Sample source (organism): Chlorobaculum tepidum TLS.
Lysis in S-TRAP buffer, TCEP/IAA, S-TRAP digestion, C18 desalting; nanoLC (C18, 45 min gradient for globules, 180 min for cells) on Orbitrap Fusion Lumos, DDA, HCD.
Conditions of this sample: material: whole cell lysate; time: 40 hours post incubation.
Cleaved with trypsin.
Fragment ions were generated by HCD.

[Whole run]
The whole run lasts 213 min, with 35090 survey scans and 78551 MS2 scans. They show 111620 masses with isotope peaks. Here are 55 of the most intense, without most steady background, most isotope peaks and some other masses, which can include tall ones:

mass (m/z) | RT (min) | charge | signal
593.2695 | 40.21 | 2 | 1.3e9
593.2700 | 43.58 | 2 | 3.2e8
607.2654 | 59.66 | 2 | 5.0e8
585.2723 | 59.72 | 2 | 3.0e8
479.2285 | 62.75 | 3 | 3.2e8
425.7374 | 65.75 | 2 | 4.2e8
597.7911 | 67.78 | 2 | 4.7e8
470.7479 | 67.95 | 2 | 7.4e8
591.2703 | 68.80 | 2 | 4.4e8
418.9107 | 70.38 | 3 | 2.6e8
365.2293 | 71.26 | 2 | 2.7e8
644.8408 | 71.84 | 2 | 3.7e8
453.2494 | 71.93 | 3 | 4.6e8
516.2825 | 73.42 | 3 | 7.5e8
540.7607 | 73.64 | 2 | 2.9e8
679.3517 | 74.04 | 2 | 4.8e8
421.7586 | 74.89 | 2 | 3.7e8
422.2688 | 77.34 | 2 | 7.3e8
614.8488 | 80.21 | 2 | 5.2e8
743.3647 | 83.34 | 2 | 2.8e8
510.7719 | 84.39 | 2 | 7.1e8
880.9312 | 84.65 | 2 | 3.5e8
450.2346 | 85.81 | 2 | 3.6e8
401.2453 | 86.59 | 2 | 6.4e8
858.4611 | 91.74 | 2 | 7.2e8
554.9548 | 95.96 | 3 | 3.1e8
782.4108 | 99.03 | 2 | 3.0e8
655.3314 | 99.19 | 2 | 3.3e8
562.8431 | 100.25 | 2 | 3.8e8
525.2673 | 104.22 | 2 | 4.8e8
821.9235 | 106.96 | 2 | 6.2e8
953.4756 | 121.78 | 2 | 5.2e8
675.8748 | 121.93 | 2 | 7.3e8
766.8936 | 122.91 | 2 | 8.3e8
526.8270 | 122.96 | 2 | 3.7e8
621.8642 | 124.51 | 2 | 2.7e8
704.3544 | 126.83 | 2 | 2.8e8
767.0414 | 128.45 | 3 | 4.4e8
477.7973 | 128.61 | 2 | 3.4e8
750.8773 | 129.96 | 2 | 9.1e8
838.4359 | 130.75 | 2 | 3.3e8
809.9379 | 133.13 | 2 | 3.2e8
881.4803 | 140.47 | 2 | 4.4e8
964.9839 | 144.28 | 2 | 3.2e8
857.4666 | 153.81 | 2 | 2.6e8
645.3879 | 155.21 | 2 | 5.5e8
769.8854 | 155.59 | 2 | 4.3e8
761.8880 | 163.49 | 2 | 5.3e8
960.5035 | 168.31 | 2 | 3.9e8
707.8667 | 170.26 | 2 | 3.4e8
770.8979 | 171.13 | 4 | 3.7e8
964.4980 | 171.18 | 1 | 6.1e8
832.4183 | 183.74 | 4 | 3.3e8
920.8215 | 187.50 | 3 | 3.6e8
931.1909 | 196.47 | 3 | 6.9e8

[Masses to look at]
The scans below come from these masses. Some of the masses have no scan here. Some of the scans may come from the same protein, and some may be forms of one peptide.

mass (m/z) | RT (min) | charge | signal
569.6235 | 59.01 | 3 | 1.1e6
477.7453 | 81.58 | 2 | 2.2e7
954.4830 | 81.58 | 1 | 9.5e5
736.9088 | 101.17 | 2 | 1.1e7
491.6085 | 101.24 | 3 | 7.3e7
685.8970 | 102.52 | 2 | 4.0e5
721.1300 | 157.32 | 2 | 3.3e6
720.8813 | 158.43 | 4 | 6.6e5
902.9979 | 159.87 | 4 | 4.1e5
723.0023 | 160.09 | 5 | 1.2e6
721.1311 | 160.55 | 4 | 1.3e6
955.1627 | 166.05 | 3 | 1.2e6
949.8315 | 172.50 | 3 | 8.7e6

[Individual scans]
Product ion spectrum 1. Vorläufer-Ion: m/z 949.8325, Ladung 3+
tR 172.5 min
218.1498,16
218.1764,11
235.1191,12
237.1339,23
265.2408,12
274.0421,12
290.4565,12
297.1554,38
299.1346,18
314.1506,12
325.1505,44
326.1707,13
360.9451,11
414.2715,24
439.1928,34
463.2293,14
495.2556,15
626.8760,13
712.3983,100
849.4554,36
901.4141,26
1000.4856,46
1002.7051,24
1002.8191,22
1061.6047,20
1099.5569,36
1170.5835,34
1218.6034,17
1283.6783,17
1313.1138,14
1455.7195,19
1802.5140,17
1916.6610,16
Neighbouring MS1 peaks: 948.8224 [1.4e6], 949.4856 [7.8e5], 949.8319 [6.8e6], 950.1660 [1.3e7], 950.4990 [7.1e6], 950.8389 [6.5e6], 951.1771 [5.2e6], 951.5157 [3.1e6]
Identified fragments: 218.1498 [y2]; 414.2715 [y4]; 712.3983 [y7]; 849.4554 [y8]; 1061.6047 [y10]; 325.1505 [b4]; 439.1928 [b5]; 901.4141 [b9]; 1000.4856 [b10]; 1099.5569 [b11]; 1170.5835 [b12]; 1283.6783 [b13]; 1455.7195 [b15]; 297.1554 [a4]; 235.1191 [HP internal]; 237.1339 [HV internal]; 299.1346 [PSN internal]; 326.1707 [PVE internal]; 463.2293 [PVEH internal]; 495.2556 [PSNPV internal]
Ranked matches:
  AN[-17.0265]GVNPVEHVVALDGLSMIVHPSNPVAK | 35%
Protein: Phosphate-binding protein (CT0895, Q8KDZ9), if the peptide is right

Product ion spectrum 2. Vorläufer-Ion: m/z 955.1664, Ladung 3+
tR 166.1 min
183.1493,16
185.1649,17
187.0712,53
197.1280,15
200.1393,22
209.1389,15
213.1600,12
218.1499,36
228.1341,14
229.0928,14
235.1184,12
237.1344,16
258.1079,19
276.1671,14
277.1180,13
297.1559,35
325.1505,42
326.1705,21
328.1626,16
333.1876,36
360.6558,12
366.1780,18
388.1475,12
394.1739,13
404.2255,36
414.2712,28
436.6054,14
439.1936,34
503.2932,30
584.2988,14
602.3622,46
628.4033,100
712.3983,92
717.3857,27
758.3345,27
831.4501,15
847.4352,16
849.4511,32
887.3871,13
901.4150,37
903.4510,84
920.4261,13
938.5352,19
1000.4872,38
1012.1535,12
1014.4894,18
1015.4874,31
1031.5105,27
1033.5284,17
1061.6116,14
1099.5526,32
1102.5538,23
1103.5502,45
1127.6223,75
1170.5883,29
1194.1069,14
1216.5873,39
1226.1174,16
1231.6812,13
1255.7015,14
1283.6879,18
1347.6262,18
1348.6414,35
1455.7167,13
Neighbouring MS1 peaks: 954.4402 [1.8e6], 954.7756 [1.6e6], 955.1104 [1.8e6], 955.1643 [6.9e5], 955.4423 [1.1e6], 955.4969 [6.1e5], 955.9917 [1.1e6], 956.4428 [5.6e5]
Identified fragments: 218.1499 [y2]; 414.2712 [y4]; 712.3983 [y7]; 849.4511 [y8]; 1061.6116 [y10]; 325.1505 [b4]; 439.1936 [b5]; 901.4150 [b9]; 1000.4872 [b10]; 1099.5526 [b11]; 1170.5883 [b12]; 1455.7167 [b15]; 200.1393 [y2-H2O]; 831.4501 [y8-H2O]; 1231.6812 [y12-CH4SO]; 297.1559 [a4]; 326.1705 [PVE internal]; 366.1780 [VEH internal]
Ranked matches:
  AN[-17.0265]GVNPVEHVVALDGLSM[+15.9949]IVHPSNPVAK | 35%
Protein: Phosphate-binding protein (CT0895, Q8KDZ9), if the peptide is right

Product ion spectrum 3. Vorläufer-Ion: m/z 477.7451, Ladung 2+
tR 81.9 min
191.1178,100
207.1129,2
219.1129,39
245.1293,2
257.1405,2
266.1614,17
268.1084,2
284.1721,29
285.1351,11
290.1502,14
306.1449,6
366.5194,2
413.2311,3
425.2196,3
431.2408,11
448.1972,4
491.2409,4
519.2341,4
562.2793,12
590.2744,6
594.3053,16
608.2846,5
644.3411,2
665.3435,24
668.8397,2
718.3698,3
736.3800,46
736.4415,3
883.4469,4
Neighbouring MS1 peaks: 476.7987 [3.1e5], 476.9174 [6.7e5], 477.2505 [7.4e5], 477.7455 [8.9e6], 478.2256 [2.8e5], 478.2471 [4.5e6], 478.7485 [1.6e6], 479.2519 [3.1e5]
Identified fragments: 284.1721 [y2]; 431.2408 [y3]; 594.3053 [y4]; 665.3435 [y5]; 736.3800 [y6]; 883.4469 [y7]; 219.1129 [b2]; 290.1502 [b3]; 266.1614 [y2-H2O]; 413.2311 [y3-H2O]; 191.1178 [a2]; 257.1405 [FH-CO internal]; 285.1351 [FH internal]; 306.1449 [AAY internal]; 448.1972 [YFH internal]; 519.2341 [AYFH internal]
Ranked matches:
  AFAAYFHK | 99%
Protein: Phosphate-binding protein (CT0895, Q8KDZ9)

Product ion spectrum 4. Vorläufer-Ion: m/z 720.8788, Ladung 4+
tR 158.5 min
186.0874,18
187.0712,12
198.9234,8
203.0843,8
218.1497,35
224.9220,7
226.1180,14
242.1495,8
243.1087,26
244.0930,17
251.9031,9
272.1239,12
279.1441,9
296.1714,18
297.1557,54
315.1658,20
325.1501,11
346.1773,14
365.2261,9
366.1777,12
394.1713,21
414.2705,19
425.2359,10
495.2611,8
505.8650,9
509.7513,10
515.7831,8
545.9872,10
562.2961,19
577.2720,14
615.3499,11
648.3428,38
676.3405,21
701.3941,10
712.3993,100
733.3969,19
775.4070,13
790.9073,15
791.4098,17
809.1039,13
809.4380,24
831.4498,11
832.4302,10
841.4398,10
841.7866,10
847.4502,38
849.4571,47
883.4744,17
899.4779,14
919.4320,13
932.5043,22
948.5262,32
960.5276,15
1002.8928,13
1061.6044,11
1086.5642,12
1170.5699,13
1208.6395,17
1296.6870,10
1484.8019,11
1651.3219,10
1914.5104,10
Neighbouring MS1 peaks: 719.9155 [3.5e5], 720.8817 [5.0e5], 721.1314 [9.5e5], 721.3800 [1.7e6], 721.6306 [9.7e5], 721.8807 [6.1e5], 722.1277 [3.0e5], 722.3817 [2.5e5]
Identified fragments: 218.1497 [y2]; 414.2705 [y4]; 615.3499 [y6]; 712.3993 [y7]; 849.4571 [y8]; 425.2359 [y8^2]; 948.5262 [y9]; 1061.6044 [y10]; 1208.6395 [y11]; 648.3428 [y12^2]; 733.3969 [y14^2]; 790.9073 [y15^2]; 847.4502 [y16^2]; 932.5043 [y18^2]; 809.1039 [y23^3]; 186.0874 [b2]; 243.1087 [b3]; 831.4498 [y8-H2O]; 832.4302 [y8-NH3]; 701.3941 [y14-CH4SO^2]; 325.1501 [b4-NH3]; 366.1777 [VEH internal]; 562.2961 [PVEHV internal]; 791.4098 [y15^2 iso1]; 809.4380 [y23^3 iso1]
Ranked matches:
  ANGVNPVEHVVALDGLSM[+15.9949]IVHPSNPVAK | 99%
Protein: Phosphate-binding protein (CT0895, Q8KDZ9)

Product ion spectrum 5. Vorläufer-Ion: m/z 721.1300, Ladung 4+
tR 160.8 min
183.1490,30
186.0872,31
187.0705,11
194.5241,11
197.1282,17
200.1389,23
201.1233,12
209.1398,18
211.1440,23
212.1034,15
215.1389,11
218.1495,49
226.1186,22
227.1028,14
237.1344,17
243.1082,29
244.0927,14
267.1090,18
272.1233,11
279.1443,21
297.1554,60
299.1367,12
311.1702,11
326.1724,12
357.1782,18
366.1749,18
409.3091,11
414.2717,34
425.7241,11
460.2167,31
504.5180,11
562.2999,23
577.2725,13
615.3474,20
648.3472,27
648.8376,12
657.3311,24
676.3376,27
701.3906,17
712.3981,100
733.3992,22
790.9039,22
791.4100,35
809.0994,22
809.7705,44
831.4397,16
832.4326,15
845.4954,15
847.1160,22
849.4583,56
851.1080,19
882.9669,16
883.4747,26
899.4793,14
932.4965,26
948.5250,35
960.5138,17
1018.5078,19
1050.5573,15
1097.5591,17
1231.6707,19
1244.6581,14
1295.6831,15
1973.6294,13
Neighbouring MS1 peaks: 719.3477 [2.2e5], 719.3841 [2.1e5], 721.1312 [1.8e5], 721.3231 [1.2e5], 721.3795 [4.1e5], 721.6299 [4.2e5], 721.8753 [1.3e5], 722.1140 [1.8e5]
Against scan 4, this peptide measures about 1.00 Da heavier. Recurring here: that scan's y7, y8, y9, y12^2, y14^2, y15^2, y18^2 and y23^3.
Identified fragments: 218.1495 [y2]; 414.2717 [y4]; 615.3474 [y6]; 712.3981 [y7]; 849.4583 [y8]; 948.5250 [y9]; 1295.6831 [y12]; 648.3472 [y12^2]; 733.3992 [y14^2]; 790.9039 [y15^2]; 882.9669 [y17^2]; 932.4965 [y18^2]; 1050.5573 [y20^2]; 809.0994 [y23^3]; 847.1160 [y24^3]; 187.0705 [b2]; 244.0927 [b3]; 460.2167 [b9^2]; 1018.5078 [b10]; 200.1389 [y2-H2O]; 201.1233 [y2-NH3]; 831.4397 [y8-H2O]; 832.4326 [y8-NH3]; 1231.6707 [y12-CH4SO]; 701.3906 [y14-CH4SO^2]; 197.1282 [PV internal]; 209.1398 [HV-CO internal]; 212.1034 [NP internal]; 237.1344 [HV internal]; 267.1090 [EH internal]; 272.1233 [N[+0.9840]GV internal]; 299.1367 [PSN internal]; 311.1702 [VNP internal]; 326.1724 [PVE internal]; 357.1782 [ALDG internal]; 366.1749 [VEH internal]; 562.2999 [PVEHV internal]; 791.4100 [y15^2 iso1]; 883.4747 [y17^2 iso1]
Ranked matches:
  AN[+0.9840]GVNPVEHVVALDGLSM[+15.9949]IVHPSNPVAK | 85%
  ANGVN[+0.9840]PVEHVVALDGLSM[+15.9949]IVHPSNPVAK | 10%
Protein: Phosphate-binding protein (CT0895, Q8KDZ9)

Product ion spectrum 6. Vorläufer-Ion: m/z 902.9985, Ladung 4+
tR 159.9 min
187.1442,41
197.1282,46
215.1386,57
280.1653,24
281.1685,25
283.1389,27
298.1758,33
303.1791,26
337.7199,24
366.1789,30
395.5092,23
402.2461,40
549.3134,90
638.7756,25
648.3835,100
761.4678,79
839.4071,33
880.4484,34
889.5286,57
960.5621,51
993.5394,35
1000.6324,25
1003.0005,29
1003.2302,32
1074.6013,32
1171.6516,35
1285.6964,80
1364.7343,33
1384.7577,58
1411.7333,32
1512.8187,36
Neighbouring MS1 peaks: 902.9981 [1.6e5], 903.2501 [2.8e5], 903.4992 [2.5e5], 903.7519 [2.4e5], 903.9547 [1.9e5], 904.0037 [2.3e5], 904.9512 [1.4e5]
Identified fragments: 303.1791 [y2]; 402.2461 [y3]; 549.3134 [y4]; 648.3835 [y5]; 761.4678 [y6]; 889.5286 [y7]; 960.5621 [y8]; 1074.6013 [y9]; 1171.6516 [y10]; 1285.6964 [y12]; 1384.7577 [y13]; 1512.8187 [y14]; 215.1386 [b2]; 880.4484 [b8]; 993.5394 [b9]; 197.1282 [b2-H2O]; 298.1758 [b3-H2O]; 187.1442 [a2]; 283.1389 [PNA internal]; 366.1789 [IHD internal]
Ranked matches:
  LTTAQIHDIYLGKITNWKQVGGPNAQIVFVQR | 90%
Protein: Phosphate-binding protein (CT0895, Q8KDZ9)

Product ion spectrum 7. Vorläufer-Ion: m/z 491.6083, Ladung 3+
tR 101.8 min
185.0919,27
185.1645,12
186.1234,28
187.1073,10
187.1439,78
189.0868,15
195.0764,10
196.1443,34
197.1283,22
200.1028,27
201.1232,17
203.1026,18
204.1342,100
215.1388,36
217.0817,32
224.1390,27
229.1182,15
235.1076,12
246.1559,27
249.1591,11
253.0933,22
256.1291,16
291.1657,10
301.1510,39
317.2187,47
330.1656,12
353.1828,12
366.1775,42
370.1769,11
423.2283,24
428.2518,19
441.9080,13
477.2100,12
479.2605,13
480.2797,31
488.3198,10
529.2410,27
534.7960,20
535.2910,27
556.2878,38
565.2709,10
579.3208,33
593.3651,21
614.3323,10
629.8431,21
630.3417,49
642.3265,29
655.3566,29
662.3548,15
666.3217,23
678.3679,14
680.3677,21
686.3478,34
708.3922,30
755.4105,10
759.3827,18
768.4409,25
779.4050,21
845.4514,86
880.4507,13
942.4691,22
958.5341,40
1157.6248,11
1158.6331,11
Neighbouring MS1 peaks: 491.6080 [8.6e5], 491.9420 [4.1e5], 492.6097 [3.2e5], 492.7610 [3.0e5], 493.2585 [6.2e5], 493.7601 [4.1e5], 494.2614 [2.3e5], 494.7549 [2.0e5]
Identified fragments: 204.1342 [y2]; 317.2187 [y3]; 480.2797 [y4]; 593.3651 [y5]; 708.3922 [y6]; 845.4514 [y7]; 423.2283 [y7^2]; 958.5341 [y8]; 1157.6248 [y10]; 579.3208 [y10^2]; 629.8431 [y11^2]; 680.3677 [y12^2]; 215.1388 [b2]; 880.4507 [b8]; 186.1234 [y2-H2O]; 187.1073 [y2-NH3]; 534.7960 [y9-H2O^2]; 535.2910 [y9-NH3^2]; 197.1283 [b2-H2O]; 187.1439 [a2]; 185.0919 [TT-H2O internal]; 200.1028 [AQ internal]; 201.1232 [DI-CO internal]; 203.1026 [TT internal]; 229.1182 [DI internal]; 253.0933 [HD internal]; 301.1510 [TAQ internal]; 366.1775 [IHD internal]; 479.2605 [IHDI internal]; 529.2410 [HDIY internal]; 1158.6331 [y10 iso1]
Ranked matches:
  LTTAQIHDIYLGK | 99%
Protein: Phosphate-binding protein (CT0895, Q8KDZ9)

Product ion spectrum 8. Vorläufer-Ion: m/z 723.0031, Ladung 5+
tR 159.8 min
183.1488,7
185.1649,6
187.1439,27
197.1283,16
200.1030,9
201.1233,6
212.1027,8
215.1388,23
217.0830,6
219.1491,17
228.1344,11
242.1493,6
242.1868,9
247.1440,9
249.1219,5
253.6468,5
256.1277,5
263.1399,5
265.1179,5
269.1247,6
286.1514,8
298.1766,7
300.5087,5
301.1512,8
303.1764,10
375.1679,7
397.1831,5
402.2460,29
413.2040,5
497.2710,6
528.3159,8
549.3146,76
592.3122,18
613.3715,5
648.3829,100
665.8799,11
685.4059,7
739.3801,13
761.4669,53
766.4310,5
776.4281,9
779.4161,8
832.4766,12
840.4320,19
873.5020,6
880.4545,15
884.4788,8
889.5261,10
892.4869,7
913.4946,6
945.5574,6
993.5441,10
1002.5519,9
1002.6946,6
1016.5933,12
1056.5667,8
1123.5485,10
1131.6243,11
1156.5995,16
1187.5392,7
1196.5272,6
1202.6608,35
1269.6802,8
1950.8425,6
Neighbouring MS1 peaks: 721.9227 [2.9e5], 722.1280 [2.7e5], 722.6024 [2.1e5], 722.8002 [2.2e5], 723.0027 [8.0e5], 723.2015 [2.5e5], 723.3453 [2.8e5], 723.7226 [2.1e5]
Identified fragments: 303.1764 [y2]; 402.2460 [y3]; 549.3146 [y4]; 648.3829 [y5]; 761.4669 [y6]; 889.5261 [y7]; 215.1388 [b2]; 880.4545 [b8]; 993.5441 [b9]; 497.2710 [b9^2]; 1156.5995 [b10]; 1269.6802 [b11]; 286.1514 [y2-NH3]; 197.1283 [b2-H2O]; 298.1766 [b3-H2O]; 187.1439 [a2]; 200.1030 [AQ internal]; 212.1027 [PN internal]; 219.1491 [VF-CO internal]; 228.1344 [QV internal]; 242.1493 [QI internal]; 242.1868 [KI internal]; 247.1440 [VF internal]; 269.1247 [GPN internal]; 301.1512 [TAQ internal]
Ranked matches:
  LTTAQIHDIYLGKITNWKQVGGPNAQIVFVQR with an M+2 precursor | 80%
  LTTAQIHDIYLGKITN[+0.9840]WKQVGGPNAQIVFVQR with an M+1 precursor | 5%
Protein: Phosphate-binding protein (CT0895, Q8KDZ9)

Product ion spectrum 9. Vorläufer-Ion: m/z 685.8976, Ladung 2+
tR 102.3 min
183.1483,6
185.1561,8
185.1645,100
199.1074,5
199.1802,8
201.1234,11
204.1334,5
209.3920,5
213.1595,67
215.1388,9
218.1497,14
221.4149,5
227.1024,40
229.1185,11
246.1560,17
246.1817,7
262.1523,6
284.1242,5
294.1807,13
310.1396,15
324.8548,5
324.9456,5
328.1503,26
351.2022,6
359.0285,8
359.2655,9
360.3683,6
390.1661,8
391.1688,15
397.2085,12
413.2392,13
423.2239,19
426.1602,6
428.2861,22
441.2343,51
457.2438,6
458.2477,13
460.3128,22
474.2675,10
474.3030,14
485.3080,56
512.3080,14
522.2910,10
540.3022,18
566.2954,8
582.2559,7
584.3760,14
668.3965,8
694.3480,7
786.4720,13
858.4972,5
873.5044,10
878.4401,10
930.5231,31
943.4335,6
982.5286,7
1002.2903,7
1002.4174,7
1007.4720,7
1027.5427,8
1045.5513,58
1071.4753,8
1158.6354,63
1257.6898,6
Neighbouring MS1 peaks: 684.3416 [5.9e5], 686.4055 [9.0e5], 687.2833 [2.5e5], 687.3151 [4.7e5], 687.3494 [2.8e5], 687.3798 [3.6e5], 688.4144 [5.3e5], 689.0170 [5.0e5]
Identified fragments: 218.1497 [y2]; 428.2861 [y4]; 485.3080 [y5]; 584.3760 [y6]; 786.4720 [y8]; 873.5044 [y9]; 930.5231 [y10]; 1045.5513 [y11]; 1158.6354 [y12]; 213.1595 [b2]; 201.1234 [y2-NH3]; 668.3965 [y7-NH3]; 1027.5427 [y11-H2O]; 185.1645 [a2]; 229.1185 [ID internal]
Ranked matches:
  IVIDGSTTVGPIAK | 99%
Protein: Phosphate-binding protein (CT0895, Q8KDZ9)

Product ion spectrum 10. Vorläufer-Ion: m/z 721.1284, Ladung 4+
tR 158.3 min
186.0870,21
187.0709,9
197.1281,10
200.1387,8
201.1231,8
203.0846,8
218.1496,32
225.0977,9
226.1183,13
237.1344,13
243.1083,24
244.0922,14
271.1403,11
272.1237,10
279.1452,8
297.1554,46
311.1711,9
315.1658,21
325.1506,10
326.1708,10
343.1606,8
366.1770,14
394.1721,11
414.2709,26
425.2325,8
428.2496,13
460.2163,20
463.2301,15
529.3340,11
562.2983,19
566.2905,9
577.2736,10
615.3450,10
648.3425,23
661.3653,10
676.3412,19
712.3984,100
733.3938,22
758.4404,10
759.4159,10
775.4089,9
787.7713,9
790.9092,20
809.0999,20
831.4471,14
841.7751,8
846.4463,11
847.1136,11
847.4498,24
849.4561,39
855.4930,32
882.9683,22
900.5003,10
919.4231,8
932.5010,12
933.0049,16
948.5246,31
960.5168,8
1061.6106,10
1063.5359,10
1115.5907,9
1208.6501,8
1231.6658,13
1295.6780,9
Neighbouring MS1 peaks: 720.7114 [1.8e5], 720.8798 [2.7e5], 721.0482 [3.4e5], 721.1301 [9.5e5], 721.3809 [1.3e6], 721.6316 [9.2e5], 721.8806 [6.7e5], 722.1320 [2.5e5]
The same precursor as scan 5, but 3 min earlier. The peaks in common include scan 5's y12, y12^2, y14^2, y15^2, y17^2, y18^2, y23^3 and y24^3.
Identified fragments: 218.1496 [y2]; 414.2709 [y4]; 615.3450 [y6]; 712.3984 [y7]; 849.4561 [y8]; 425.2325 [y8^2]; 948.5246 [y9]; 1061.6106 [y10]; 1208.6501 [y11]; 1295.6780 [y12]; 648.3425 [y12^2]; 733.3938 [y14^2]; 790.9092 [y15^2]; 847.4498 [y16^2]; 882.9683 [y17^2]; 932.5010 [y18^2]; 809.0999 [y23^3]; 847.1136 [y24^3]; 187.0709 [b2]; 244.0922 [b3]; 343.1606 [b4]; 919.4231 [b9]; 460.2163 [b9^2]; 200.1387 [y2-H2O]; 201.1231 [y2-NH3]; 831.4471 [y8-H2O]; 900.5003 [y18-CH4SO^2]; 325.1506 [b4-H2O]; 315.1658 [a4]; 197.1281 [PV internal]; 237.1344 [HV internal]; 271.1403 [GVN internal]; 272.1237 [N[+0.9840]GV internal]; 311.1711 [VNP internal]; 326.1708 [PVE internal]; 366.1770 [VEH internal]; 463.2301 [PVEH internal]; 562.2983 [PVEHV internal]; 566.2905 [PSNPVA internal]; 661.3653 [PVEHVV internal]; 933.0049 [y18^2 iso1]
Ranked matches:
  AN[+0.9840]GVNPVEHVVALDGLSM[+15.9949]IVHPSNPVAK | 95%
Protein: Phosphate-binding protein (CT0895, Q8KDZ9)

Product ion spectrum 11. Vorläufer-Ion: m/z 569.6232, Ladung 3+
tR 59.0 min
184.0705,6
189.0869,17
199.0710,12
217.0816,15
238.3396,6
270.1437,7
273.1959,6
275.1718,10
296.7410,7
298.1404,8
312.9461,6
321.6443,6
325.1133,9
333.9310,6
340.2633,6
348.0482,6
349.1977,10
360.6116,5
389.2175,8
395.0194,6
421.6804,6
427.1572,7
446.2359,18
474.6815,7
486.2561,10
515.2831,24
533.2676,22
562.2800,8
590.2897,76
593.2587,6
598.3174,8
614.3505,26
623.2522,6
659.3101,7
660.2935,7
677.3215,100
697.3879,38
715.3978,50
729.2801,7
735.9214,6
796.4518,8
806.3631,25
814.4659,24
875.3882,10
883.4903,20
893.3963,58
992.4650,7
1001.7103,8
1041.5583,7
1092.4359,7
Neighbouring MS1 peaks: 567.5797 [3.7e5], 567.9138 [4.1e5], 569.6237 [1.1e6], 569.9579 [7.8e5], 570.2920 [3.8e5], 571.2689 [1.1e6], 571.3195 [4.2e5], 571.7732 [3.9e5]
Identified fragments: 275.1718 [y3]; 389.2175 [y4]; 446.2359 [y5]; 533.2676 [y6]; 590.2897 [y7]; 677.3215 [y8]; 806.3631 [y9]; 893.3963 [y10]; 992.4650 [y11]; 515.2831 [b5]; 614.3505 [b6]; 715.3978 [b7]; 814.4659 [b8]; 659.3101 [y8-H2O]; 660.2935 [y8-NH3]; 875.3882 [y10-H2O]; 270.1437 [b3-NH3]; 697.3879 [b7-H2O]; 349.1977 [b7-H2O^2]; 796.4518 [b8-H2O]; 883.4903 [b9-H2O]; 189.0869 [SE-CO internal]; 199.0710 [SE-H2O internal]; 217.0816 [SE internal]
Ranked matches:
  KTGIDVTVSESGSGNGAK | 99%
Protein: Phosphate-binding protein (CT0895, Q8KDZ9)

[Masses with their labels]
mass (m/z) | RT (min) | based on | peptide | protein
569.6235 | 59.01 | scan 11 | KTGIDVTVSESGSGNGAK | Phosphate-binding protein (Q8KDZ9)
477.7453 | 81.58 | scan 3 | AFAAYFHK | Phosphate-binding protein (Q8KDZ9)
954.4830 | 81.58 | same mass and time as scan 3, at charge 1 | AFAAYFHK | Phosphate-binding protein (Q8KDZ9)
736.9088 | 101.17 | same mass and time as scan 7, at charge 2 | LTTAQIHDIYLGK | Phosphate-binding protein (Q8KDZ9)
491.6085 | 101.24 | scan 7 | LTTAQIHDIYLGK | Phosphate-binding protein (Q8KDZ9)
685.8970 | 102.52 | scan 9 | IVIDGSTTVGPIAK | Phosphate-binding protein (Q8KDZ9)
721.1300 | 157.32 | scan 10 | AN[+0.9840]GVNPVEHVVALDGLSM[+15.9949]IVHPSNPVAK | Phosphate-binding protein (Q8KDZ9)
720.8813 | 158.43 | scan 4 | ANGVNPVEHVVALDGLSM[+15.9949]IVHPSNPVAK | Phosphate-binding protein (Q8KDZ9)
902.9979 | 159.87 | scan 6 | LTTAQIHDIYLGKITNWKQVGGPNAQIVFVQR | Phosphate-binding protein (Q8KDZ9)
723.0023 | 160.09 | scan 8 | LTTAQIHDIYLGKITNWKQVGGPNAQIVFVQR with an M+2 precursor (uncertain) | Phosphate-binding protein (Q8KDZ9)
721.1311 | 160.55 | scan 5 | AN[+0.9840]GVNPVEHVVALDGLSM[+15.9949]IVHPSNPVAK (site uncertain) | Phosphate-binding protein (Q8KDZ9)
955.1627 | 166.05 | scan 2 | AN[-17.0265]GVNPVEHVVALDGLSM[+15.9949]IVHPSNPVAK (only a guess) | Phosphate-binding protein (Q8KDZ9), if the peptide is right
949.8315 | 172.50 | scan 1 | AN[-17.0265]GVNPVEHVVALDGLSMIVHPSNPVAK (only a guess) | Phosphate-binding protein (Q8KDZ9), if the peptide is right

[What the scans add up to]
- Scans 3, 4, 5, 6, 7, 8, 9, 10 and 11: 6 peptides of Phosphate-binding protein (CT0895, Q8KDZ9). These scans cover residues 28-67 and 93-152 of its 270 residues. Scans 1 and 2 may belong here too.